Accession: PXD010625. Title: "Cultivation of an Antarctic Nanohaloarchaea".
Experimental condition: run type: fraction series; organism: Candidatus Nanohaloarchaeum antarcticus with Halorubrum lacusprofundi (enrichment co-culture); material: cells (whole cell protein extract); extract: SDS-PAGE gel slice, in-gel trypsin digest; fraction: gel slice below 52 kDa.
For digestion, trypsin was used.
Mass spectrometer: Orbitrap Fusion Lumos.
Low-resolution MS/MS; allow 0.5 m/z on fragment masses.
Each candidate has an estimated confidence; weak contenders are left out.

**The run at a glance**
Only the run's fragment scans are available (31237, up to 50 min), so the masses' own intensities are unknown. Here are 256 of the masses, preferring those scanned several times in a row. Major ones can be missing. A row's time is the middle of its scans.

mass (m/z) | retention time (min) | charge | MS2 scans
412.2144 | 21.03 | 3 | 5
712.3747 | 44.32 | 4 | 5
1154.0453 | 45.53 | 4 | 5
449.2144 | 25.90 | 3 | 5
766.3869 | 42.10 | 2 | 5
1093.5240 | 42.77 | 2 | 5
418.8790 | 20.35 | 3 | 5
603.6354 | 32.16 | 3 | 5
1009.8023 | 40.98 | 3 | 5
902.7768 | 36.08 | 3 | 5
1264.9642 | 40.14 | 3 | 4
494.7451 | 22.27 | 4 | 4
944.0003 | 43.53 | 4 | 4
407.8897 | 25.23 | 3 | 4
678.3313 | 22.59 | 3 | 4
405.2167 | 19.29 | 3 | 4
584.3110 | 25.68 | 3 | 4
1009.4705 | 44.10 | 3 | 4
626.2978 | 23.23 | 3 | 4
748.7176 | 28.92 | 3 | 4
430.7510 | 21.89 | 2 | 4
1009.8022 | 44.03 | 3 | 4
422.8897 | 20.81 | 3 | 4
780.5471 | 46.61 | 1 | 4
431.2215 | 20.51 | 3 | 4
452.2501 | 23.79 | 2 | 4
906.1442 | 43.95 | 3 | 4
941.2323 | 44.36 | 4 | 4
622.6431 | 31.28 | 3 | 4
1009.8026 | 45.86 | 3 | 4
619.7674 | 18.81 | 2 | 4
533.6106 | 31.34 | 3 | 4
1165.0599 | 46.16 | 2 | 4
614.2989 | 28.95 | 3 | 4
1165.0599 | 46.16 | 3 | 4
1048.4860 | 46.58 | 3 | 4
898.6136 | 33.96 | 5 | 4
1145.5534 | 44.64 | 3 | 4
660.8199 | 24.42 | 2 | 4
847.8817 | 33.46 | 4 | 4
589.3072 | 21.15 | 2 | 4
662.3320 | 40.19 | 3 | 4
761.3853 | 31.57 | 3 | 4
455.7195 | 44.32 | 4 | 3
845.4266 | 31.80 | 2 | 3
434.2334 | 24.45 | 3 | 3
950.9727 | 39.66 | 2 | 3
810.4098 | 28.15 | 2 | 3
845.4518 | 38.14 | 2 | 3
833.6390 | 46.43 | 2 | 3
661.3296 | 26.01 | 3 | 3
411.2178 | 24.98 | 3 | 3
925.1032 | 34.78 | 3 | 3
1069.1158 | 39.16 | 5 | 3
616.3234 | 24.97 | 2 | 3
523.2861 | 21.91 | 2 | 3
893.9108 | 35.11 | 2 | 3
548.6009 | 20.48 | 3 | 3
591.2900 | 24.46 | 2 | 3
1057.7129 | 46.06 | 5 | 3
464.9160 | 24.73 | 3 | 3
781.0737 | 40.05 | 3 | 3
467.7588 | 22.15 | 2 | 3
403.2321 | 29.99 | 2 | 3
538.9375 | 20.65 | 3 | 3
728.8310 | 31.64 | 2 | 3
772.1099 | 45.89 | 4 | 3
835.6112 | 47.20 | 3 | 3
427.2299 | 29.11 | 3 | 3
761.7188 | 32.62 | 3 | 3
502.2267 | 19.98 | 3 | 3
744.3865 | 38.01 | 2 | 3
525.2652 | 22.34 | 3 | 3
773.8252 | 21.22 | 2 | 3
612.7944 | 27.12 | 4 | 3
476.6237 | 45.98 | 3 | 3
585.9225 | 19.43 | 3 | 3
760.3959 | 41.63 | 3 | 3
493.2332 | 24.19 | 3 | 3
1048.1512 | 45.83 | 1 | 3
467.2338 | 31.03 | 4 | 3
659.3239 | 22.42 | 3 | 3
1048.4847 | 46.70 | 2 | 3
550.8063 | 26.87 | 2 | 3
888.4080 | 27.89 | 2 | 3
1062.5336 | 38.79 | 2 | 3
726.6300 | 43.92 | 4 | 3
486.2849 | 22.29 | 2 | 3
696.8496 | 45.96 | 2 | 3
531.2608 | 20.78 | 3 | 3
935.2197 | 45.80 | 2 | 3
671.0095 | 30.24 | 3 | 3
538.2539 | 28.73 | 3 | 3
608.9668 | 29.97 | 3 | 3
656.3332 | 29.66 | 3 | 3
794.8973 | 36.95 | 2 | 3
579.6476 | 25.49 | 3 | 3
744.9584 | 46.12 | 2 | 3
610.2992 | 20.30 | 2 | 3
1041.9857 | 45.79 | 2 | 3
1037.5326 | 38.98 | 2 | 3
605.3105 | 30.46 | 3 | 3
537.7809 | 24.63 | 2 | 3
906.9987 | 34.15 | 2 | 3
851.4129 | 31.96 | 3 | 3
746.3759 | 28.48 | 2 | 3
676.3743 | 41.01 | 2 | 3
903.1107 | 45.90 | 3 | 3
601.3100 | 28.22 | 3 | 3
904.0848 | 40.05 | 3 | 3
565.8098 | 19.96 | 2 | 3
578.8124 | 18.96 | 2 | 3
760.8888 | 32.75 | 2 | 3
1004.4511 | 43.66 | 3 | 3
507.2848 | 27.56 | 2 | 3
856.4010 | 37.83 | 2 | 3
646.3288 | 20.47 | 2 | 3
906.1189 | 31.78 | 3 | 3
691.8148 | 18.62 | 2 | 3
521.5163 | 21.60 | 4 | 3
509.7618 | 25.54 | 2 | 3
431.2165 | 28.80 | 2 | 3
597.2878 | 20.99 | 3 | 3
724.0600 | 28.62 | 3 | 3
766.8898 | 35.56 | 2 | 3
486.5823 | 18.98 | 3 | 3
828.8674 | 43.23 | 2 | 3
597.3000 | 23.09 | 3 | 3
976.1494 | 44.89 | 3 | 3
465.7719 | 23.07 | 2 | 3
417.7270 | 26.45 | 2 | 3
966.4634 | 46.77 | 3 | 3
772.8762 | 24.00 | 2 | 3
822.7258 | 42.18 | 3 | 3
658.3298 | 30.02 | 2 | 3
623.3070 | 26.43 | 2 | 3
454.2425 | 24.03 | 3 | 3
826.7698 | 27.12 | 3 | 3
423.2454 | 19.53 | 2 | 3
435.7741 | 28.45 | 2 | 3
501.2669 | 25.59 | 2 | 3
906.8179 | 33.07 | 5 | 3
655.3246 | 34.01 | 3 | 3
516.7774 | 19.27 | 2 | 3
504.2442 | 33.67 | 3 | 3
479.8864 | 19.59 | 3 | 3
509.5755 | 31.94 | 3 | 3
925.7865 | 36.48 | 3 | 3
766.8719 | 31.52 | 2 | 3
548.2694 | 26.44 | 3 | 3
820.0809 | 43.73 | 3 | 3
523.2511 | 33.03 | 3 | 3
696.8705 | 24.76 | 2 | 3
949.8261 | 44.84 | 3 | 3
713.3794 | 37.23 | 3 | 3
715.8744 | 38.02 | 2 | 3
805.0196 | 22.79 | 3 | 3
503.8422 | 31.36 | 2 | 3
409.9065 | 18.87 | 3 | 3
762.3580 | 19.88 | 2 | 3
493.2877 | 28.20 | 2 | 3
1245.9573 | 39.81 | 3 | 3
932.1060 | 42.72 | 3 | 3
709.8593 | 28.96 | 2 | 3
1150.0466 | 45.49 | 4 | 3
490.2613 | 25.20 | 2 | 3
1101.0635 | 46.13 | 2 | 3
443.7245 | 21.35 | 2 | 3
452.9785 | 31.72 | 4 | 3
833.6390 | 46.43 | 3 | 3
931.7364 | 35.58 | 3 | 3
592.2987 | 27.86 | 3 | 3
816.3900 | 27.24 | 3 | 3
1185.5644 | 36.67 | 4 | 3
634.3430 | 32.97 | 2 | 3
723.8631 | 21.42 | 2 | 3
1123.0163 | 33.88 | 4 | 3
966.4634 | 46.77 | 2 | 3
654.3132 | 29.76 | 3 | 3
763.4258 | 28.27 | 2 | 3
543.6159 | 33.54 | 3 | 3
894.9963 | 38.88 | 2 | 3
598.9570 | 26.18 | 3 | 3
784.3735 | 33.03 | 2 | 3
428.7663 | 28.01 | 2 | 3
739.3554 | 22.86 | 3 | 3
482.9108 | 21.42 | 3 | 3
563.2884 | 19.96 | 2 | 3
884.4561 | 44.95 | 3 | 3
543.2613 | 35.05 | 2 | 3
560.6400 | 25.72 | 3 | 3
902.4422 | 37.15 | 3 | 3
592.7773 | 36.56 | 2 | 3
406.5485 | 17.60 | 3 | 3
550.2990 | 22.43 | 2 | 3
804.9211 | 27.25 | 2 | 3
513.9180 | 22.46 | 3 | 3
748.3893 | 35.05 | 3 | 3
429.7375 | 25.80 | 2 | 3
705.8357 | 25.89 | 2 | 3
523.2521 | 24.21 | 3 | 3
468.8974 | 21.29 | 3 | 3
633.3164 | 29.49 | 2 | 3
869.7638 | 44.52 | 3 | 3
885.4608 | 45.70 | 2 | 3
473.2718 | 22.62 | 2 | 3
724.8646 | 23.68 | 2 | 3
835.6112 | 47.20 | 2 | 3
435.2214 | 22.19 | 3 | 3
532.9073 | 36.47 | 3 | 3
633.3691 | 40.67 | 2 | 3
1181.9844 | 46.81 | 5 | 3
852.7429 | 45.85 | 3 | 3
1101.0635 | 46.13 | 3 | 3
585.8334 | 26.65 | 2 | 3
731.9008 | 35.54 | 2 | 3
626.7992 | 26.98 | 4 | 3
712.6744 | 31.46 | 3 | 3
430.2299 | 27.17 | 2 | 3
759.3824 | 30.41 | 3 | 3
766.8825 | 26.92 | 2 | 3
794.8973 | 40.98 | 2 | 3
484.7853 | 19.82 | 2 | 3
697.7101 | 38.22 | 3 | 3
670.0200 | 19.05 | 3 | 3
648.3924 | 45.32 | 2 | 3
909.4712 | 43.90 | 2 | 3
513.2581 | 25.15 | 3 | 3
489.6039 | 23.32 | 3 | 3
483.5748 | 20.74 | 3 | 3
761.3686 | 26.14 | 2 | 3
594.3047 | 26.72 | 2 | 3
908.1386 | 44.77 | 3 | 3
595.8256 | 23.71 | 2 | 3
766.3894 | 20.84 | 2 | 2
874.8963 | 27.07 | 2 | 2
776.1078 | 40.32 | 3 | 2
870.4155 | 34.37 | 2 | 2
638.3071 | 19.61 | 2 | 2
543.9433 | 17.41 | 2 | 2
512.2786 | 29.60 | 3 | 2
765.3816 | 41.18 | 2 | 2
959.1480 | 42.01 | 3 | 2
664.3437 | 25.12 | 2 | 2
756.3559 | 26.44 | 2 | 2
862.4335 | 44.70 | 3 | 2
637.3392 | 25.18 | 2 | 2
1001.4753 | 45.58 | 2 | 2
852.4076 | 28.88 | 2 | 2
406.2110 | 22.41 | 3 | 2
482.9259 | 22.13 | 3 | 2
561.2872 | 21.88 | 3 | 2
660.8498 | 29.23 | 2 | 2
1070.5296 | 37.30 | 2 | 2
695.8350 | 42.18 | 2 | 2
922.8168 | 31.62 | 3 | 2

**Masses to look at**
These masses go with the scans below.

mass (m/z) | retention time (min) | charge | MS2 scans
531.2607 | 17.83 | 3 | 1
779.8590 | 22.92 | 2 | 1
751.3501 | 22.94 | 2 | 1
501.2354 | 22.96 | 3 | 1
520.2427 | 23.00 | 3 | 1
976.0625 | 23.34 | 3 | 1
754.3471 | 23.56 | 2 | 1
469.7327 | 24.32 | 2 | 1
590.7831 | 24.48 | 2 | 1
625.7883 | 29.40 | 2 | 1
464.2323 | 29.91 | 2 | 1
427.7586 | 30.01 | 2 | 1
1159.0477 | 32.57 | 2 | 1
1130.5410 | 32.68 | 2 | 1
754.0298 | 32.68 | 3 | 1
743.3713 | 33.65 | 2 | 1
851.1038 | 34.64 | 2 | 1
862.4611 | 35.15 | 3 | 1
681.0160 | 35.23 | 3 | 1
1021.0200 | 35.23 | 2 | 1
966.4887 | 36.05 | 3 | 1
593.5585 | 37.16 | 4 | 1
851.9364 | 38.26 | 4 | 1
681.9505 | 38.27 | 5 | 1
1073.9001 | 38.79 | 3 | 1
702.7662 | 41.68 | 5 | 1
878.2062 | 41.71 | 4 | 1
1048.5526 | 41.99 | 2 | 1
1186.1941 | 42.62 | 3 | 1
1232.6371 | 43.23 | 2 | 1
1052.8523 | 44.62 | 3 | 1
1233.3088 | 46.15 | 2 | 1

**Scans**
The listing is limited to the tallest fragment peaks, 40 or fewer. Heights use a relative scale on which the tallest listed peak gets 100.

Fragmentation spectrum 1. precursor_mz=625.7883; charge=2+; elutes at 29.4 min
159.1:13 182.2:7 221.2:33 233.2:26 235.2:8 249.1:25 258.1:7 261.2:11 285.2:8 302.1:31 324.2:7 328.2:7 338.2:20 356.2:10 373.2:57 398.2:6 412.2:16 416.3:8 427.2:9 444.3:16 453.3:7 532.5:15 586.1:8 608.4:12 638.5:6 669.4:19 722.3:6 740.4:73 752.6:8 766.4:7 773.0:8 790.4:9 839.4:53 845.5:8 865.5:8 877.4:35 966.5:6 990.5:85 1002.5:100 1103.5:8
Explained peaks: {"338.2": "y(2)", "453.3": "y(3)", "669.4": "y(5)", "740.4": "y(6)", "839.4": "y(7)", "1002.5": "y(8)", "249.1": "b(2)", "412.2": "b(3)", "722.3": "y(6)-H2O", "221.2": "a(2)"}
Best hit: TFYVATDDYR
Match probability: 99%

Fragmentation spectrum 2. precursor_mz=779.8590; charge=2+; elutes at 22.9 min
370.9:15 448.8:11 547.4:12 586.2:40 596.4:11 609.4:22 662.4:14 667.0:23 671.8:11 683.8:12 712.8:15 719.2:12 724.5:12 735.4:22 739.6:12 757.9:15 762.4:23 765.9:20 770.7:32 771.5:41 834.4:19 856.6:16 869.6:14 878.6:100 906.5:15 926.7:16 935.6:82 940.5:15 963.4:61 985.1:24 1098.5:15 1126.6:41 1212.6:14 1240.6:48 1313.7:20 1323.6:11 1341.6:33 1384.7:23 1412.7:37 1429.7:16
Explained peaks: {"596.4": "y(5)", "547.4": "b(5)", "834.4": "b(7)", "963.4": "b(8)", "1126.6": "b(9)", "1240.6": "b(10)", "1341.6": "b(11)", "1412.7": "b(12)", "1323.6": "b(11)-H2O", "1098.5": "a(9)", "1212.6": "a(10)", "770.7": "parent-H2O++"}
Best hit: GRFGETE(+57.02)EYNTAK
Match probability: 60%
Alternatives: GRFGE(+57.02)TEEYNTAK - 5%

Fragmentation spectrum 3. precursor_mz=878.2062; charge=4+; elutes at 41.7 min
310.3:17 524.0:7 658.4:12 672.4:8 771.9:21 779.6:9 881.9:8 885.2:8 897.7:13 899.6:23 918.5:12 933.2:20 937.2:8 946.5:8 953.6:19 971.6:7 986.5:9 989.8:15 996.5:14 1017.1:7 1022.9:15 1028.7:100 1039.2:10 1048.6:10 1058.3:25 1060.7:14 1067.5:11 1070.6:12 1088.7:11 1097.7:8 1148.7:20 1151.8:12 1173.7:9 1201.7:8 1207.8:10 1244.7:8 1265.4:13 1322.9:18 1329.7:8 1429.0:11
Explained peaks: {"524.0": "y(9)++", "658.4": "y(12)++", "779.6": "y(14)++", "897.7": "y(16)++", "933.2": "y(17)++", "989.8": "y(18)++", "1058.3": "y(19)++", "1207.8": "y(21)++", "1265.4": "y(22)++", "1322.9": "y(23)++", "996.5": "y(26)+++", "1028.7": "y(27)+++", "1060.7": "b(29)+++", "1201.7": "y(11)-NH3", "310.3": "b(3)-H2O", "918.5": "b(16)-H2O++", "1329.7": "b(24)-H2O++"}
Best hit: LTLVPENVDDLWHLAHVLEPGDLVEGDTTRR
Match probability: 90%

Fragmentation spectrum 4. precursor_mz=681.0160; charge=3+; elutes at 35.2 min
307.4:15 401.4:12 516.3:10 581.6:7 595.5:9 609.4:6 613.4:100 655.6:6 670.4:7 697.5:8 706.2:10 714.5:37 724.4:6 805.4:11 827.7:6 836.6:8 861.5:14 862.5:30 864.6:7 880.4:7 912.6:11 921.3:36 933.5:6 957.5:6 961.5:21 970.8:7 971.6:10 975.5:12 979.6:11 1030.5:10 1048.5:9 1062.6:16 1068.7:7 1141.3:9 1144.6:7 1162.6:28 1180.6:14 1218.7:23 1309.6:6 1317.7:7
Explained peaks: {"401.4": "y(3)", "516.3": "y(4)", "613.4": "y(5)", "307.4": "y(5)++", "714.5": "y(6)", "861.5": "y(7)", "975.5": "y(8)", "1062.6": "y(9)", "581.6": "y(10)++", "1218.7": "y(11)", "1317.7": "y(12)", "921.3": "y(17)++", "724.4": "b(7)", "880.4": "b(9)", "979.6": "b(10)", "1180.6": "b(12)", "697.5": "y(6)-NH3", "957.5": "y(8)-H2O", "1144.6": "y(10)-NH3", "805.4": "b(8)-H2O", "862.5": "b(9)-H2O", "961.5": "b(10)-H2O", "1048.5": "b(11)-H2O", "1162.6": "b(12)-H2O", "1309.6": "b(13)-H2O", "655.6": "b(13)-H2O++", "595.5": "y(16)+++ or y(5)-H2O"}
Best hit: EAGLTDHVGVSNFTPDLLR
Match probability: 99%

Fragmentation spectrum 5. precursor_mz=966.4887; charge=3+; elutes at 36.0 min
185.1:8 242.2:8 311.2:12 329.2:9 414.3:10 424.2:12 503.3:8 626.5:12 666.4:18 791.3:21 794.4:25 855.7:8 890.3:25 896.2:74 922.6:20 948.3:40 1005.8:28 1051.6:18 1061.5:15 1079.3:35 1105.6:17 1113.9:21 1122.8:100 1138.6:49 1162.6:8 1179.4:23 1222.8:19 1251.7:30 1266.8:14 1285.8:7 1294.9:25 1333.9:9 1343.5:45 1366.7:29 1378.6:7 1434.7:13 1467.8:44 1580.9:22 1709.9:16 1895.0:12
Explained peaks: {"503.3": "y(4)", "666.4": "y(5)", "794.4": "y(6)", "922.6": "y(7)", "1051.6": "y(8)", "1138.6": "y(9)", "1251.7": "y(10)", "1366.7": "y(11)", "1467.8": "y(12)", "1580.9": "y(13)", "791.3": "y(13)++", "1709.9": "y(14)", "855.7": "y(14)++", "1895.0": "y(16)", "948.3": "y(16)++", "1005.8": "y(17)++", "1079.3": "y(18)++", "1122.8": "y(19)++", "1179.4": "y(20)++", "1222.8": "y(21)++", "1294.9": "y(23)++", "1343.5": "y(24)++", "896.2": "y(24)+++", "1285.8": "y(23)-H2O++", "626.5": "y(10)++ or y(16)-H2O+++"}
Best hit: VLPGSSISFDGQELTDLSEKQYQSIR
Match probability: 99%

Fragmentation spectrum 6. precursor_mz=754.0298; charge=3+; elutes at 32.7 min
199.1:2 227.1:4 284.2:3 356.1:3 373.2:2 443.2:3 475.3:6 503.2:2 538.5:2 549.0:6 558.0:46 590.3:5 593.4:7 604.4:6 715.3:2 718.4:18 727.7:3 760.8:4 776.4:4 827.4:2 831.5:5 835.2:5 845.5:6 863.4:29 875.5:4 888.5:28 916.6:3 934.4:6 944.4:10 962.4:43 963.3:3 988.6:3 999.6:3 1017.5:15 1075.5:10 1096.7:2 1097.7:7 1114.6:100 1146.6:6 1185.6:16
Explained peaks: {"475.3": "y(4)", "604.4": "y(5)", "718.4": "y(6)", "831.5": "y(7)", "888.5": "y(8)", "1017.5": "y(9)", "1114.6": "y(10)", "558.0": "y(10)++", "1185.6": "y(11)", "593.4": "y(11)++", "443.2": "b(4)", "590.3": "b(5)", "863.4": "b(8)", "962.4": "b(9)", "1075.5": "b(10)", "538.5": "b(10)++", "1146.6": "b(11)", "715.3": "b(14)++", "999.6": "y(9)-H2O", "1096.7": "y(10)-H2O", "549.0": "y(10)-H2O++", "934.4": "a(9)", "944.4": "b(9)-H2O or b(18)++", "963.3": "b(9) 13C"}
Best hit: SPEEFSGEVIAPEGLNETAQR
Match probability: 99%

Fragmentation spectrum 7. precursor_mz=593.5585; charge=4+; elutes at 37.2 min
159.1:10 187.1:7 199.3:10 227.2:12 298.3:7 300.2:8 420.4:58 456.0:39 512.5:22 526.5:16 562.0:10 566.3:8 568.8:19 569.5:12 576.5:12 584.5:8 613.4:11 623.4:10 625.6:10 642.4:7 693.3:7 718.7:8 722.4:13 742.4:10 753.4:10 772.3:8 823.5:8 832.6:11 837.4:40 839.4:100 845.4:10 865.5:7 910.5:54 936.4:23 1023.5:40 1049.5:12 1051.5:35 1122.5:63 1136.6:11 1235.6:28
Explained peaks: {"613.4": "y(5)", "742.4": "y(6)", "839.4": "y(7)", "420.4": "y(7)++", "910.5": "y(8)", "456.0": "y(8)++", "1023.5": "y(9)", "1136.6": "y(10)", "568.8": "y(10)++", "625.6": "y(11)++", "718.7": "y(13)++", "187.1": "b(2)", "300.2": "b(3)", "566.3": "b(5)", "623.4": "b(6)", "837.4": "b(8)", "936.4": "b(9)", "1051.5": "b(10)", "526.5": "b(10)++", "1122.5": "b(11)", "562.0": "b(11)++", "1235.6": "b(12)", "298.3": "y(5)-H2O++", "159.1": "a(2)", "512.5": "y(9)++ or y(14)+++", "722.4": "b(7) or b(14)-H2O++"}
Best hit: DAIEHGVDVDALLLAPEHLSEK
Match probability: 99%

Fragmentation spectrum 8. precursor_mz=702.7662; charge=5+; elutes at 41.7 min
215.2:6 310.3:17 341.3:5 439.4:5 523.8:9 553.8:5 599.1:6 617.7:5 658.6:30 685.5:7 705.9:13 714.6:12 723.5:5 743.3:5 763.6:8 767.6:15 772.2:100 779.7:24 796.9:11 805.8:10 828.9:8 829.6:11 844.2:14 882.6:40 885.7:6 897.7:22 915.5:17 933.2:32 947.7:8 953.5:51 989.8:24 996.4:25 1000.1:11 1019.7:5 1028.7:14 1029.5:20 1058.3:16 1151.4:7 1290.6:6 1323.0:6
The same neutral mass as scan 3, at another charge and at about the same time. The peaks in common include scan 3's y(12)++, y(14)++, y(16)++, y(17)++, y(18)++, y(19)++, y(23)++ and y(26)+++.
Explained peaks: {"523.8": "y(9)++", "658.6": "y(12)++", "779.7": "y(14)++", "828.9": "y(15)++", "897.7": "y(16)++", "599.1": "y(16)+++", "933.2": "y(17)++", "989.8": "y(18)++", "1058.3": "y(19)++", "1151.4": "y(20)++", "805.8": "y(21)+++", "844.2": "y(22)+++", "1323.0": "y(23)++", "882.6": "y(23)+++", "953.5": "y(25)+++", "996.4": "y(26)+++", "215.2": "b(2)", "767.6": "b(7)", "310.3": "b(3)-H2O", "915.5": "y(24)+++ or y(8)-H2O", "1028.7": "y(9)-H2O or y(27)+++"}
Best hit: LTLVPENVDDLWHLAHVLEPGDLVEGDTTRR
Match probability: 99%

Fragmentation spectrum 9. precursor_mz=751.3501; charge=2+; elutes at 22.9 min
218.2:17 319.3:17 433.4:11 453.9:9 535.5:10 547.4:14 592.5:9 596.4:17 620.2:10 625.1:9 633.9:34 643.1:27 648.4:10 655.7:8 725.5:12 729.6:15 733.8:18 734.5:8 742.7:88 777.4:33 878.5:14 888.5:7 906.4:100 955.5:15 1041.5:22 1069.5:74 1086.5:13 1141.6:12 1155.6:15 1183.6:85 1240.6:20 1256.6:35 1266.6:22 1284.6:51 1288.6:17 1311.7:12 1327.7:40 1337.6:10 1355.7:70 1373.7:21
Explained peaks: {"218.2": "y(2)", "319.3": "y(3)", "433.4": "y(4)", "596.4": "y(5)", "725.5": "y(6)", "955.5": "y(8)", "1141.6": "y(10)", "1288.6": "y(11)", "547.4": "b(5)", "648.4": "b(6)", "777.4": "b(7)", "906.4": "b(8)", "453.9": "b(8)++", "1069.5": "b(9)", "535.5": "b(9)++", "1183.6": "b(10)", "592.5": "b(10)++", "1284.6": "b(11)", "643.1": "b(11)++", "1355.7": "b(12)", "888.5": "b(8)-H2O", "1266.6": "b(11)-H2O", "1337.6": "b(12)-H2O", "878.5": "a(8)", "1041.5": "a(9)", "1155.6": "a(10)", "1256.6": "a(11)", "1327.7": "a(12)", "742.7": "parent-H2O++"}
Best hit: GRFGETEEYNTAK
Match probability: 99%

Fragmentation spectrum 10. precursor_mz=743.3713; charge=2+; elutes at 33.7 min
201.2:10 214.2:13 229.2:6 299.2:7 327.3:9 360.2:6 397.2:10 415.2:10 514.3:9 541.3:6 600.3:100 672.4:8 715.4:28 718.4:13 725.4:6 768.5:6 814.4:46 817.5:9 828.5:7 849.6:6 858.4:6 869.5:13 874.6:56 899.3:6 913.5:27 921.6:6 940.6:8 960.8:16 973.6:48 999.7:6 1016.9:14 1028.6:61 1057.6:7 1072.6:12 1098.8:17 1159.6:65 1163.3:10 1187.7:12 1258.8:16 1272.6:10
Explained peaks: {"600.3": "y(5)", "715.4": "y(6)", "814.4": "y(7)", "913.5": "y(8)", "1028.6": "y(9)", "1159.6": "y(10)", "1272.6": "y(11)", "214.2": "b(3)", "327.3": "b(4)", "672.4": "b(7)", "229.2": "y(2)-NH3", "299.2": "a(4)", "858.4": "a(9)"}
Best hit: GGVIMDVVDPEQAR
Match probability: 99%

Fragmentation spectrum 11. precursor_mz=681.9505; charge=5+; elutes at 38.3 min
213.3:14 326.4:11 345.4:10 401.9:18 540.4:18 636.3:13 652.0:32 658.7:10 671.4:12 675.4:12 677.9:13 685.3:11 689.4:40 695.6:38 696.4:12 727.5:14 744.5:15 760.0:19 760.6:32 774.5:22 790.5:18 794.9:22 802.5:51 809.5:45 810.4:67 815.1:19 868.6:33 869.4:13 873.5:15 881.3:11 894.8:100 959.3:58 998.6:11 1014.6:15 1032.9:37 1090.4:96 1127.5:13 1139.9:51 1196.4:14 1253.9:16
Explained peaks: {"809.5": "y(6)", "695.6": "y(11)++", "760.0": "y(12)++", "959.3": "y(16)++", "1032.9": "y(17)++", "1090.4": "y(18)++", "727.5": "y(18)+++", "1139.9": "y(19)++", "1196.4": "y(20)++", "1253.9": "y(21)++", "868.6": "y(22)+++", "689.4": "b(7)", "345.4": "b(7)++", "802.5": "b(8)", "401.9": "b(8)++", "1014.6": "b(10)", "1127.5": "b(11)", "790.5": "b(22)+++", "774.5": "a(8)", "671.4": "b(7)-H2O or b(13)++", "894.8": "y(15)++ or b(17)++"}
Best hit: SHHNVGGLPDIVDFEGIVEPVRDLYKDEVR picked at isotope +1
Match probability: 90%

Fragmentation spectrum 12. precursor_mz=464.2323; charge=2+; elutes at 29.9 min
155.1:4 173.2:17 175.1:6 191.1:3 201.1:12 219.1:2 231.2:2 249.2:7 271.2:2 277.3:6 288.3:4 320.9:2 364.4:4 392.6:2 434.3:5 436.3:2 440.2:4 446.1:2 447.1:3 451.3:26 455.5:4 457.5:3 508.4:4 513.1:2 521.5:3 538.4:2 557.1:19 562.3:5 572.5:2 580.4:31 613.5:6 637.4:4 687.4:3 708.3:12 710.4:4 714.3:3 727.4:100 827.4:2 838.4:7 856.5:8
Explained peaks: {"175.1": "y(1)", "288.3": "y(2)", "451.3": "y(3)", "580.4": "y(4)", "727.4": "y(5)", "364.4": "y(5)++", "856.5": "y(6)", "201.1": "b(2)", "434.3": "y(3)-NH3", "562.3": "y(4)-H2O", "710.4": "y(5)-NH3", "838.4": "y(6)-H2O", "173.2": "a(2)"}
Best hit: AEFEYLR
Match probability: 99%

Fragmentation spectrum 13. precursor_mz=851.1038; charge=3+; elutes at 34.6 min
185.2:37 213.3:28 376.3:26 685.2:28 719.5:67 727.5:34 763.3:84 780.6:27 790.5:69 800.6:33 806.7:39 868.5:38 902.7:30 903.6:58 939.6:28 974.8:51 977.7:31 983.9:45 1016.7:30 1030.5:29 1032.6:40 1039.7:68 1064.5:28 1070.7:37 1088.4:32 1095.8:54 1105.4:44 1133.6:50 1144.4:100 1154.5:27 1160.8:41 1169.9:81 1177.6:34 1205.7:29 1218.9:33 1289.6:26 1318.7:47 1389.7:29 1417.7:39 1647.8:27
Explained peaks: {"719.5": "y(7)", "790.5": "y(8)", "903.6": "y(9)", "1133.6": "y(11)", "1289.6": "y(13)", "902.7": "y(18)++", "983.9": "y(19)++", "1105.4": "y(21)++", "1169.9": "y(22)++", "1218.9": "y(23)++", "213.3": "b(2)", "1318.7": "b(12)", "1417.7": "b(13)", "1647.8": "b(15)", "185.2": "a(2)", "1032.6": "y(10) or b(8)"}
Best hit: IVEELYERDGGGVTELAGTLDVSK picked at isotope +1
Match probability: 99%

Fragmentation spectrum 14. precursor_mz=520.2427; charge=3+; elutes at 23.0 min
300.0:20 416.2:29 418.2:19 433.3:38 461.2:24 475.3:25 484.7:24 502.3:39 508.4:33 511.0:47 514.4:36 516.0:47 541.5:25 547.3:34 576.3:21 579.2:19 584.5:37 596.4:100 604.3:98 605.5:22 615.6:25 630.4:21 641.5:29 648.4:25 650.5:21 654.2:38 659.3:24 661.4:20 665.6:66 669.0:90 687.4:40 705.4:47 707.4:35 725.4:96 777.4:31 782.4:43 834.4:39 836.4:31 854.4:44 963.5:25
Explained peaks: {"433.3": "y(4)", "596.4": "y(5)", "725.4": "y(6)", "854.4": "y(7)", "475.3": "b(4)", "604.3": "b(5)", "705.4": "b(6)", "834.4": "b(7)", "963.5": "b(8)", "416.2": "y(4)-NH3", "576.3": "a(5)", "514.4": "parent-H2O+++", "605.5": "b(5) 13C"}
Best hit: (+57.02)-GRFGETEEYNTAK
Match probability: 50%
Alternatives: GRFGE(+57.02)TEEYNTAK - 15%

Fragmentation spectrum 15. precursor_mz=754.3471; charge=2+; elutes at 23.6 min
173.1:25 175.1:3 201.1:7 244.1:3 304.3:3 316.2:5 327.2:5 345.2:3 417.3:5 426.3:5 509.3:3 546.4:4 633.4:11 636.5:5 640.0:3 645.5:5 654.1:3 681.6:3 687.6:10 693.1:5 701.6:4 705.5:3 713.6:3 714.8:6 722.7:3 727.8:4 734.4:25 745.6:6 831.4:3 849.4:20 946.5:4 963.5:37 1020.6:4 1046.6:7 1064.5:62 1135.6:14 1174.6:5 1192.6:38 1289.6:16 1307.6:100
Explained peaks: {"175.1": "y(1)", "304.3": "y(2)", "417.3": "y(3)", "546.4": "y(4)", "633.4": "y(5)", "734.4": "y(6)", "849.4": "y(7)", "963.5": "y(8)", "1064.5": "y(9)", "1135.6": "y(10)", "1192.6": "y(11)", "1307.6": "y(12)", "201.1": "b(2)", "316.2": "b(3)", "831.4": "y(7)-H2O", "946.5": "y(8)-NH3", "1046.6": "y(9)-H2O", "1174.6": "y(11)-H2O", "1289.6": "y(12)-H2O", "426.3": "b(5)-H2O", "173.1": "a(2)", "345.2": "a(4)", "745.6": "parent-H2O++"}
Best hit: TVDGATNDTSEIER
Match probability: 99%

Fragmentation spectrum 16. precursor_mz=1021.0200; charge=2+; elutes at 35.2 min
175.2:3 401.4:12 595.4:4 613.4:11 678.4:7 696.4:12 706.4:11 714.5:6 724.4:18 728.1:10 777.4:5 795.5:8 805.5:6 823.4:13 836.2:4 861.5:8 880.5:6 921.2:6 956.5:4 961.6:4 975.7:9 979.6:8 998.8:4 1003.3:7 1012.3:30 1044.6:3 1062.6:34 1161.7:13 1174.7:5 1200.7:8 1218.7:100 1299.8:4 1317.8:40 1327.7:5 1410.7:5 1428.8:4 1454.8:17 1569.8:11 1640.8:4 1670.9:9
The same neutral mass as scan 4, in a different charge state and at about the same time. Shared peaks include that scan's y(5), y(6), y(7), y(8), y(9), y(11), y(12) and y(17)++.
Explained peaks: {"175.2": "y(1)", "401.4": "y(3)", "613.4": "y(5)", "714.5": "y(6)", "861.5": "y(7)", "975.7": "y(8)", "1062.6": "y(9)", "1161.7": "y(10)", "1218.7": "y(11)", "1317.8": "y(12)", "1454.8": "y(13)", "728.1": "y(13)++", "1569.8": "y(14)", "1670.9": "y(15)", "836.2": "y(15)++", "921.2": "y(17)++", "956.5": "y(18)++", "724.4": "b(7)", "823.4": "b(8)", "880.5": "b(9)", "979.6": "b(10)", "1327.7": "b(13)", "1428.8": "b(14)", "1640.8": "b(16)", "595.4": "y(5)-H2O", "1044.6": "y(9)-H2O", "1200.7": "y(11)-H2O", "706.4": "b(7)-H2O", "805.5": "b(8)-H2O", "961.6": "b(10)-H2O", "1410.7": "b(14)-H2O", "696.4": "a(7)", "795.5": "a(8)", "1012.3": "parent-H2O++"}
Best hit: EAGLTDHVGVSNFTPDLLR
Match probability: 99%

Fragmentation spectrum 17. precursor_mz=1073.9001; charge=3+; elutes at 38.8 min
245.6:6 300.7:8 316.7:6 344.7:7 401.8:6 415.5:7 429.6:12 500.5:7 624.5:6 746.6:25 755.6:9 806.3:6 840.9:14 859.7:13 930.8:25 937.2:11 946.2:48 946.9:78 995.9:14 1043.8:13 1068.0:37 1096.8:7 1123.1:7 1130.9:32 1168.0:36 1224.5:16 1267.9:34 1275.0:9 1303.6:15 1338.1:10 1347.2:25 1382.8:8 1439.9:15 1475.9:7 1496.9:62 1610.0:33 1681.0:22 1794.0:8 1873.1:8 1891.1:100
Explained peaks: {"245.6": "y(5)++", "746.6": "y(8)", "859.7": "y(9)", "930.8": "y(10)", "1043.8": "y(11)", "1130.9": "y(12)", "1267.9": "y(13)", "1382.8": "y(14)", "1439.9": "y(15)", "1496.9": "y(16)", "1610.0": "y(17)", "1681.0": "y(18)", "840.9": "y(18)++", "1794.0": "y(19)", "1891.1": "y(20)", "946.2": "y(20)++", "995.9": "y(21)++", "1168.0": "y(25)++", "1224.5": "y(26)++", "1275.0": "y(27)++", "1303.6": "y(28)++", "1347.2": "y(29)++", "429.6": "b(4)", "1873.1": "y(20)-H2O", "937.2": "y(20)-H2O++", "1123.1": "y(24)-H2O++", "1338.1": "y(29)-H2O++", "500.5": "a(5)"}
Best hit: LADEVSGTLAEGSVPLALGGDHSIAIGSLVGSAR
Match probability: 99%

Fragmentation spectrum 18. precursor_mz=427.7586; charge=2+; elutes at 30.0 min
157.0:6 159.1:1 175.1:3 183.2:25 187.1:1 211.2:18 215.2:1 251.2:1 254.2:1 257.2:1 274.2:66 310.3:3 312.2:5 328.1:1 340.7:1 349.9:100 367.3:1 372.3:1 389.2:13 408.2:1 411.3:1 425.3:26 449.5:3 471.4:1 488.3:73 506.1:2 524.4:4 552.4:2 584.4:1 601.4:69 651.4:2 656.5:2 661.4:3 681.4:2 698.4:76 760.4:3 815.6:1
Explained peaks: {"175.1": "y(1)", "274.2": "y(2)", "389.2": "y(3)", "488.3": "y(4)", "601.4": "y(5)", "698.4": "y(6)", "349.9": "y(6)++"}
Best hit: GVPLVDVR
Match probability: 99%

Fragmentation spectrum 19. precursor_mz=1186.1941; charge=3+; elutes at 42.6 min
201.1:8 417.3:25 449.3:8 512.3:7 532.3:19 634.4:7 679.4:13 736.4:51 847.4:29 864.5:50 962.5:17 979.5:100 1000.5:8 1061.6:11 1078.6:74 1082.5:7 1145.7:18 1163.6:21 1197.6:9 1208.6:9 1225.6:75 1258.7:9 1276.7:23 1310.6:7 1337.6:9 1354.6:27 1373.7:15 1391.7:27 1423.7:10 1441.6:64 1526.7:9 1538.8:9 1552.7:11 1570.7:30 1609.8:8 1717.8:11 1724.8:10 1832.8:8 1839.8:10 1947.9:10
Explained peaks: {"417.3": "y(3)", "532.3": "y(4)", "679.4": "y(5)", "736.4": "y(6)", "864.5": "y(7)", "979.5": "y(8)", "1078.6": "y(9)", "1225.6": "y(10)", "1354.6": "y(11)", "1441.6": "y(12)", "1570.7": "y(13)", "1717.8": "y(14)", "1832.8": "y(15)", "1947.9": "y(16)", "1197.6": "y(20)++", "201.1": "b(2)", "1000.5": "b(9)", "1163.6": "b(10)", "1276.7": "b(11)", "1391.7": "b(12)", "1538.8": "b(13)", "1609.8": "b(14)", "1724.8": "b(15)", "1839.8": "b(16)", "847.4": "y(7)-NH3", "962.5": "y(8)-NH3", "1061.6": "y(9)-NH3", "1208.6": "y(10)-NH3", "1337.6": "y(11)-NH3", "1423.7": "y(12)-H2O", "1552.7": "y(13)-H2O", "512.3": "b(5)-H2O", "1145.7": "b(10)-H2O", "1258.7": "b(11)-H2O", "1373.7": "b(12)-H2O"}
Best hit: EALSELDNKYLDFADDFESEFVDQGFDQNR
Match probability: 99%

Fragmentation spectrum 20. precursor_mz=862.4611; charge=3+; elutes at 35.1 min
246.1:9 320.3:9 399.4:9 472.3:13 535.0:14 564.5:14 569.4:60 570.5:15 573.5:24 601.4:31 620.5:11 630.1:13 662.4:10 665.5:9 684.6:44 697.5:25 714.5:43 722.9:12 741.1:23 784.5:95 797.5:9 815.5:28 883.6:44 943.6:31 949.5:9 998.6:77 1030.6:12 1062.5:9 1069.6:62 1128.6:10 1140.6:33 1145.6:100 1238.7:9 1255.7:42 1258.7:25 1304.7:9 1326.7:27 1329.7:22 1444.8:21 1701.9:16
Explained peaks: {"246.1": "y(2)", "569.4": "y(5)", "697.5": "y(6)", "784.5": "y(7)", "883.6": "y(8)", "998.6": "y(9)", "1069.6": "y(10)", "1140.6": "y(11)", "1255.7": "y(12)", "1326.7": "y(13)", "601.4": "b(5)", "714.5": "b(6)", "815.5": "b(7)", "943.6": "b(8)", "1030.6": "b(9)", "1145.6": "b(10)", "1258.7": "b(11)", "630.1": "b(11)++", "1329.7": "b(12)", "665.5": "b(12)++", "1444.8": "b(13)", "722.9": "b(13)++", "1701.9": "b(16)", "1238.7": "y(12)-NH3", "797.5": "b(7)-H2O", "399.4": "b(7)-H2O++", "1128.6": "b(10)-NH3", "564.5": "b(10)-H2O++", "472.3": "y(4) or b(4)", "573.5": "b(10)++ or a(5)", "570.5": "y(5) 13C"}
Best hit: RTTLELTQSDLADAADVSQPLIAR picked at isotope +1
Match probability: 99%

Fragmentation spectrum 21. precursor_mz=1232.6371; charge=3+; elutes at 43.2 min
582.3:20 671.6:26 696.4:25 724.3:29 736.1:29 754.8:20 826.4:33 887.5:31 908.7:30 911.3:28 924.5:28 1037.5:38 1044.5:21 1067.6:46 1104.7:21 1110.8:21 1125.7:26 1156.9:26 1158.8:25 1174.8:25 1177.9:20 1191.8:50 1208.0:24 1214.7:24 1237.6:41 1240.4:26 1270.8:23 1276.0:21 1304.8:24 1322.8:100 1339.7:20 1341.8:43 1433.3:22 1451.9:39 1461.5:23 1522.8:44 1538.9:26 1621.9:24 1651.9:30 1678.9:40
Explained peaks: {"724.3": "y(7)", "924.5": "y(9)", "1037.5": "y(10)", "1322.8": "y(13)", "1451.9": "y(14)", "1522.8": "y(15)", "1621.9": "y(16)", "1678.9": "y(17)", "1177.9": "y(23)++", "696.4": "b(8)", "1341.8": "b(13)", "671.6": "b(13)++", "1304.8": "y(13)-H2O", "887.5": "y(18)-H2O++", "1651.9": "b(16)-H2O", "1104.7": "y(32)+++ or y(22)-H2O++"}
Best hit: NVVAAGLADKC(+57.02)EIQISYAIGVAEPTSISINTFGTGK picked at isotope +1
Match probability: 85%

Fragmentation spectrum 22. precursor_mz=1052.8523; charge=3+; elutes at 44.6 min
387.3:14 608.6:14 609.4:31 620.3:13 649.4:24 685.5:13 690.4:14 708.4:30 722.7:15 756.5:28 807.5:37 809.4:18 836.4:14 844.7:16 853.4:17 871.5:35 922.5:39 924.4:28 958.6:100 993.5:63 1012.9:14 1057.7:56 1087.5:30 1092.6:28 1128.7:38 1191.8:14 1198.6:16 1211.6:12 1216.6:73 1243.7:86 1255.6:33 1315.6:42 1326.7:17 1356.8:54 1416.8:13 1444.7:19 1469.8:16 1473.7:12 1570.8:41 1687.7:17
Explained peaks: {"387.3": "y(3)", "685.5": "y(6)", "756.5": "y(7)", "871.5": "y(8)", "958.6": "y(9)", "1057.7": "y(10)", "1128.7": "y(11)", "1243.7": "y(12)", "1356.8": "y(13)", "1469.8": "y(14)", "609.4": "b(6)", "708.4": "b(7)", "809.4": "b(8)", "924.4": "b(9)", "1087.5": "b(10)", "1216.6": "b(11)", "608.6": "b(11)++", "1315.6": "b(12)", "1444.7": "b(13)", "722.7": "b(13)++", "1687.7": "b(16)", "844.7": "b(16)++", "690.4": "b(7)-H2O", "1198.6": "b(11)-H2O", "649.4": "b(12)-H2O++", "1473.7": "a(14)"}
Best hit: DAGHEVVTDYEVEGDALLDAVSDANALIVR
Match probability: 99%

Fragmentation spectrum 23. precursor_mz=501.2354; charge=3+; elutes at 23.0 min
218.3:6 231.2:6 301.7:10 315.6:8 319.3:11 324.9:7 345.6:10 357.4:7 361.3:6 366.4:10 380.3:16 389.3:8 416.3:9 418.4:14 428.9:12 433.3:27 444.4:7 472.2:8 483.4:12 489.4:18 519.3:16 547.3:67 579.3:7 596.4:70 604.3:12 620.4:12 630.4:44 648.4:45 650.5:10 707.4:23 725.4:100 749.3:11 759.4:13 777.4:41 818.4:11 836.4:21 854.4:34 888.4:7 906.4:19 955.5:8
The same neutral mass as scan 9, at another charge and at about the same time. The peaks in common include that scan's b(7), b(8), y(2), y(3), y(4), y(5), y(6) and y(8).
Explained peaks: {"218.3": "y(2)", "319.3": "y(3)", "433.3": "y(4)", "596.4": "y(5)", "725.4": "y(6)", "854.4": "y(7)", "955.5": "y(8)", "361.3": "b(3)", "418.4": "b(4)", "547.3": "b(5)", "648.4": "b(6)", "324.9": "b(6)++", "777.4": "b(7)", "389.3": "b(7)++", "906.4": "b(8)", "416.3": "y(4)-NH3", "579.3": "y(5)-NH3", "707.4": "y(6)-H2O", "836.4": "y(7)-H2O", "630.4": "b(6)-H2O", "759.4": "b(7)-H2O", "380.3": "b(7)-H2O++", "888.4": "b(8)-H2O", "519.3": "a(5)"}
Best hit: GRFGETEEYNTAK
Match probability: 99%

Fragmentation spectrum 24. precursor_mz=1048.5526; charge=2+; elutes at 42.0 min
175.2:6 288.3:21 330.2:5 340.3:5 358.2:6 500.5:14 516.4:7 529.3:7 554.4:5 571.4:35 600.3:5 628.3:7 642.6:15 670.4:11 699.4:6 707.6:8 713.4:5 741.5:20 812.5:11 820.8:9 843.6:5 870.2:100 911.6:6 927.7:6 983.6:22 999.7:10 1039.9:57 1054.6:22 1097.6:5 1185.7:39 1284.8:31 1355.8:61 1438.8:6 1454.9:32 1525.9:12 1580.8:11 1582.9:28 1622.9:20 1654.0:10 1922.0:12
Explained peaks: {"175.2": "y(1)", "288.3": "y(2)", "571.4": "y(5)", "670.4": "y(6)", "983.6": "y(9)", "1054.6": "y(10)", "1185.7": "y(11)", "1284.8": "y(12)", "1355.8": "y(13)", "1454.9": "y(14)", "1582.9": "y(16)", "1654.0": "y(17)", "812.5": "b(9)", "911.6": "b(10)", "1622.9": "b(17)", "1922.0": "b(20)", "554.4": "y(5)-NH3", "713.4": "a(8)", "741.5": "y(7) or b(8)", "1525.9": "y(15) or b(16)", "1039.9": "parent-H2O++"}
Best hit: IAEEAGAVAVMALEAVPADIR
Match probability: 99%

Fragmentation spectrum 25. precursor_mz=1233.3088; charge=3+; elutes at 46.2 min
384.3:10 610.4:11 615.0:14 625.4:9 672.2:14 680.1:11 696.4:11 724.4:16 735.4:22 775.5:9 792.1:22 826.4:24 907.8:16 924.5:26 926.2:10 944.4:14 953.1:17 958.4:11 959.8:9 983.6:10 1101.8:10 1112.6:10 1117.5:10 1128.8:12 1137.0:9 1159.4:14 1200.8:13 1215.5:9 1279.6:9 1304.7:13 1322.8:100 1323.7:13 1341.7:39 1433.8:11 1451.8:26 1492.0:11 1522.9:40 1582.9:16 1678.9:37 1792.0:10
Explained peaks: {"610.4": "y(6)", "724.4": "y(7)", "924.5": "y(9)", "1322.8": "y(13)", "1451.8": "y(14)", "1522.9": "y(15)", "1678.9": "y(17)", "1792.0": "y(18)", "384.3": "b(4)", "625.4": "b(7)", "696.4": "b(8)", "615.0": "b(12)++", "1341.7": "b(13)", "735.4": "b(14)++", "1582.9": "b(15)", "792.1": "b(15)++", "1304.7": "y(13)-H2O", "1433.8": "y(14)-H2O or y(27)-H2O++"}
Best hit: NVVAAGLADKC(+57.02)EIQISYAIGVAEPTSISINTFGTGK picked at isotope +3
Match probability: 90%

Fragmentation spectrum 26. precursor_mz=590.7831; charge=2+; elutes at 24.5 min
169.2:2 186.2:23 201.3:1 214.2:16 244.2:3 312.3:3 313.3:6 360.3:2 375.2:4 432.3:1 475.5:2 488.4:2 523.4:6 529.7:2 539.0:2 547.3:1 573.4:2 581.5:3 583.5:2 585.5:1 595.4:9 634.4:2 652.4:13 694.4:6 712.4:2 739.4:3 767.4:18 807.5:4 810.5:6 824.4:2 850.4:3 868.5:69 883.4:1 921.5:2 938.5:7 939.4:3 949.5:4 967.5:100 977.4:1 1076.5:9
Explained peaks: {"360.3": "y(3)", "523.4": "y(4)", "652.4": "y(5)", "767.4": "y(6)", "868.5": "y(7)", "967.5": "y(8)", "214.2": "b(2)", "313.3": "b(3)", "949.5": "b(8)", "634.4": "y(5)-H2O", "375.2": "y(6)-H2O++", "850.4": "y(7)-H2O", "186.2": "a(2)", "921.5": "a(8)"}
Best hit: NVVTDEYQGR
Match probability: 99%

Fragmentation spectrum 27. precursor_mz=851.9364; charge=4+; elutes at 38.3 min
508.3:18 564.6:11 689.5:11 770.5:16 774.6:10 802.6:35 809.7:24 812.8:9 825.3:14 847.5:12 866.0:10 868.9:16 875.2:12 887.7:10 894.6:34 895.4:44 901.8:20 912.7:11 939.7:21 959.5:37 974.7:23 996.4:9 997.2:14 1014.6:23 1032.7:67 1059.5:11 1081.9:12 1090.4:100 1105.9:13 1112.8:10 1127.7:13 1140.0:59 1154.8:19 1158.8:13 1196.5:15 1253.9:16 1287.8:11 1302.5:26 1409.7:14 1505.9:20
Explained peaks: {"959.5": "y(16)++", "1032.7": "y(17)++", "1090.4": "y(18)++", "1140.0": "y(19)++", "1196.5": "y(20)++", "1253.9": "y(21)++", "1302.5": "y(22)++", "868.9": "y(22)+++", "689.5": "b(7)", "802.6": "b(8)", "1014.6": "b(10)", "1127.7": "b(11)", "564.6": "b(11)++", "774.6": "a(8)", "809.7": "y(6) or b(15)++", "894.6": "y(15)++ or b(17)++"}
Best hit: SHHNVGGLPDIVDFEGIVEPVRDLYKDEVR
Match probability: 90%

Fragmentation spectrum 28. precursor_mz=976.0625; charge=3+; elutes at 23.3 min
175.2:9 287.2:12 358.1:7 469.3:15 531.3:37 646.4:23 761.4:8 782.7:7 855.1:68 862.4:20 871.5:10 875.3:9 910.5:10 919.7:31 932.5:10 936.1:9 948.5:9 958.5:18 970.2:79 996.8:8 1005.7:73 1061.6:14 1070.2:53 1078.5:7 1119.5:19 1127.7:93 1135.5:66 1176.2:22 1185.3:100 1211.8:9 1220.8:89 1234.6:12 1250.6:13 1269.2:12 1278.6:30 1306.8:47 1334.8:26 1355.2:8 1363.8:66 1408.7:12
Explained peaks: {"175.2": "y(1)", "531.3": "y(5)", "646.4": "y(6)", "761.4": "y(7)", "862.4": "y(8)", "1078.5": "y(10)", "1135.5": "y(11)", "1250.6": "y(12)", "1408.7": "y(14)", "782.7": "y(15)++", "855.1": "y(17)++", "919.7": "y(18)++", "1005.7": "y(20)++", "1070.2": "y(21)++", "1127.7": "y(22)++", "1185.3": "y(23)++", "1220.8": "y(24)++", "1306.8": "y(26)++", "871.5": "y(26)+++", "1363.8": "y(28)++", "910.5": "y(18)-H2O++", "1176.2": "y(23)-H2O++", "1269.2": "y(25)-H2O++", "469.3": "b(6)-H2O", "287.2": "a(4)"}
Best hit: EAGGGDADDEATEGSRSADGSETDDAGLDR
Match probability: 99%

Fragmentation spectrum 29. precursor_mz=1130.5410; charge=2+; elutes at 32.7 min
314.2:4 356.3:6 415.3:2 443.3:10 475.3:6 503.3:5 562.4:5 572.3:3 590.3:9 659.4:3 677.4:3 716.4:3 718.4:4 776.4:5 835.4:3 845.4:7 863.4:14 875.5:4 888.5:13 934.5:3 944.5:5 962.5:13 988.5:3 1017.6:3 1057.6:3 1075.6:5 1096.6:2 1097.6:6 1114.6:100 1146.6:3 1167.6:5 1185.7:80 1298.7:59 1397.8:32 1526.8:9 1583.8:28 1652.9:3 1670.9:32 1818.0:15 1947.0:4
Same neutral mass as scan 6, at another charge and at about the same time. Shared peaks include scan 6's b(10), b(11), y(4), y(6), y(8), y(9), y(10) and y(11).
Explained peaks: {"475.3": "y(4)", "718.4": "y(6)", "888.5": "y(8)", "1017.6": "y(9)", "1114.6": "y(10)", "1185.7": "y(11)", "1298.7": "y(12)", "1397.8": "y(13)", "1526.8": "y(14)", "1583.8": "y(15)", "1670.9": "y(16)", "1818.0": "y(17)", "1947.0": "y(18)", "314.2": "b(3)", "443.3": "b(4)", "590.3": "b(5)", "677.4": "b(6)", "863.4": "b(8)", "962.5": "b(9)", "1075.6": "b(10)", "1146.6": "b(11)", "356.3": "y(3)-H2O", "1096.6": "y(10)-H2O", "1097.6": "y(10)-NH3", "1167.6": "y(11)-H2O", "1652.9": "y(16)-H2O", "572.3": "b(5)-H2O", "659.4": "b(6)-H2O", "716.4": "b(7)-H2O", "845.4": "b(8)-H2O", "944.5": "b(9)-H2O", "1057.6": "b(10)-H2O", "415.3": "a(4)", "562.4": "a(5)", "835.4": "a(8)", "934.5": "a(9)"}
Best hit: SPEEFSGEVIAPEGLNETAQR
Match probability: 99%

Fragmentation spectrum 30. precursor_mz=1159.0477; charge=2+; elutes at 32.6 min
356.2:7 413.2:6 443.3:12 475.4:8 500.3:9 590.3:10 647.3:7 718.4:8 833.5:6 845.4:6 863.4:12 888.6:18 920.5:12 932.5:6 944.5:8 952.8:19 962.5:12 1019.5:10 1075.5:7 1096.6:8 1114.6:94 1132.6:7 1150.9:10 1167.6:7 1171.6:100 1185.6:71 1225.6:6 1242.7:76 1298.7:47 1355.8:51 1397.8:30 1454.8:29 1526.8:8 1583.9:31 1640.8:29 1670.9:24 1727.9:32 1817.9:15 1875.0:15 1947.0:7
Explained peaks: {"475.4": "y(4)", "718.4": "y(6)", "888.6": "y(8)", "1114.6": "y(10)", "1185.6": "y(11)", "1298.7": "y(12)", "1397.8": "y(13)", "1526.8": "y(14)", "1583.9": "y(15)", "1670.9": "y(16)", "1817.9": "y(17)", "1947.0": "y(18)", "500.3": "b(4)", "647.3": "b(5)", "920.5": "b(8)", "1019.5": "b(9)", "1132.6": "b(10)", "356.2": "y(3)-H2O", "1096.6": "y(10)-H2O", "1167.6": "y(11)-H2O", "1150.9": "parent-NH3++"}
Best hit: (+57.02)-SPEEFSGEVIAPEGLNETAQR
Match probability: 45%
Alternatives: SPE(+57.02)EFSGEVIAPEGLNETAQR - 5%; SPEEFSGEVIAPE(+57.02)GLNETAQR - 5%

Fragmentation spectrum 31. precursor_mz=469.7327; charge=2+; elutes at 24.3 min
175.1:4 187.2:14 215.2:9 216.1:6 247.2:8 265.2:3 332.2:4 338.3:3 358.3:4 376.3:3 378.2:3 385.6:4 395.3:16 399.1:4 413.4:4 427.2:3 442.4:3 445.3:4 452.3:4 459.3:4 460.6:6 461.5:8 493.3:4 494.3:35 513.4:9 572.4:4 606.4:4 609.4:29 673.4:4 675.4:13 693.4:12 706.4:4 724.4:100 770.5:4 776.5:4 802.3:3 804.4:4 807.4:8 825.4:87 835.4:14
Explained peaks: {"175.1": "y(1)", "338.3": "y(2)", "395.3": "y(3)", "494.3": "y(4)", "609.4": "y(5)", "724.4": "y(6)", "825.4": "y(7)", "413.4": "y(7)++", "215.2": "b(2)", "445.3": "b(4)", "378.2": "y(3)-NH3", "706.4": "y(6)-H2O", "807.4": "y(7)-H2O", "427.2": "b(4)-H2O", "187.2": "a(2)"}
Best hit: LTDDVGYR
Match probability: 99%

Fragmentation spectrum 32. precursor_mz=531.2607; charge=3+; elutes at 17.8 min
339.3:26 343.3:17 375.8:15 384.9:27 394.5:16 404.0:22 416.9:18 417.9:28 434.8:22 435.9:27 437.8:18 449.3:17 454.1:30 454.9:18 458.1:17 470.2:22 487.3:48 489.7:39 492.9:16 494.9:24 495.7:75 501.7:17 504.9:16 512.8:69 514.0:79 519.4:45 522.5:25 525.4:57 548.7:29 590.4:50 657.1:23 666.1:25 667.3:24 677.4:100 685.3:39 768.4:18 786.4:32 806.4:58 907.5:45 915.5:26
Explained peaks: {"590.4": "y(5)", "677.4": "y(6)", "339.3": "y(6)++", "806.4": "y(7)", "404.0": "y(7)++", "907.5": "y(8)", "504.9": "y(9)++", "487.3": "b(5)", "685.3": "b(7)", "343.3": "b(7)++", "786.4": "b(8)", "915.5": "b(9)", "458.1": "b(9)++", "501.7": "b(10)++", "470.2": "b(5)-NH3", "384.9": "b(8)-H2O++", "449.3": "b(9)-H2O++", "492.9": "b(10)-H2O++", "525.4": "parent-H2O+++"}
Best hit: GSRGEPTTESGETKR
Match probability: 99%

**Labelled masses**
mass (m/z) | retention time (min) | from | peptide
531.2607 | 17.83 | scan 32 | GSRGEPTTESGETKR
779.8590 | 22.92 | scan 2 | GRFGETE(+57.02)EYNTAK (uncertain)
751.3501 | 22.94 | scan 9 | GRFGETEEYNTAK
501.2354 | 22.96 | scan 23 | GRFGETEEYNTAK
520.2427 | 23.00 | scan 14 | (+57.02)-GRFGETEEYNTAK (only a guess)
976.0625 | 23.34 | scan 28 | EAGGGDADDEATEGSRSADGSETDDAGLDR
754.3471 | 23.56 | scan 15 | TVDGATNDTSEIER
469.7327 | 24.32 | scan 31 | LTDDVGYR
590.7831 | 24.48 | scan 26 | NVVTDEYQGR
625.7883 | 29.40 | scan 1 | TFYVATDDYR
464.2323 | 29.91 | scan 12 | AEFEYLR
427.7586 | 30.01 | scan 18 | GVPLVDVR
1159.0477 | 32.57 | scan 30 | (+57.02)-SPEEFSGEVIAPEGLNETAQR (only a guess)
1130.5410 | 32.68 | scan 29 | SPEEFSGEVIAPEGLNETAQR
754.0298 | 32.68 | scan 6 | SPEEFSGEVIAPEGLNETAQR
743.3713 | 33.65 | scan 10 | GGVIMDVVDPEQAR
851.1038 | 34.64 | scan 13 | IVEELYERDGGGVTELAGTLDVSK picked at isotope +1
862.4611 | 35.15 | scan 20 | RTTLELTQSDLADAADVSQPLIAR picked at isotope +1
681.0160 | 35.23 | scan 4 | EAGLTDHVGVSNFTPDLLR
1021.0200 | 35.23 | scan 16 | EAGLTDHVGVSNFTPDLLR
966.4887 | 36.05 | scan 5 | VLPGSSISFDGQELTDLSEKQYQSIR
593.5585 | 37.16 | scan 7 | DAIEHGVDVDALLLAPEHLSEK
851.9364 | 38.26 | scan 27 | SHHNVGGLPDIVDFEGIVEPVRDLYKDEVR
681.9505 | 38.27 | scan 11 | SHHNVGGLPDIVDFEGIVEPVRDLYKDEVR picked at isotope +1
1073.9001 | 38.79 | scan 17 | LADEVSGTLAEGSVPLALGGDHSIAIGSLVGSAR
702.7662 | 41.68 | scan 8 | LTLVPENVDDLWHLAHVLEPGDLVEGDTTRR
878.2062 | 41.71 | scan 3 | LTLVPENVDDLWHLAHVLEPGDLVEGDTTRR
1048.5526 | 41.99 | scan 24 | IAEEAGAVAVMALEAVPADIR
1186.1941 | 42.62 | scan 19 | EALSELDNKYLDFADDFESEFVDQGFDQNR
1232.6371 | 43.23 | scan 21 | NVVAAGLADKC(+57.02)EIQISYAIGVAEPTSISINTFGTGK picked at isotope +1
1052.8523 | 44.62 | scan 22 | DAGHEVVTDYEVEGDALLDAVSDANALIVR
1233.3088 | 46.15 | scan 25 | NVVAAGLADKC(+57.02)EIQISYAIGVAEPTSISINTFGTGK picked at isotope +3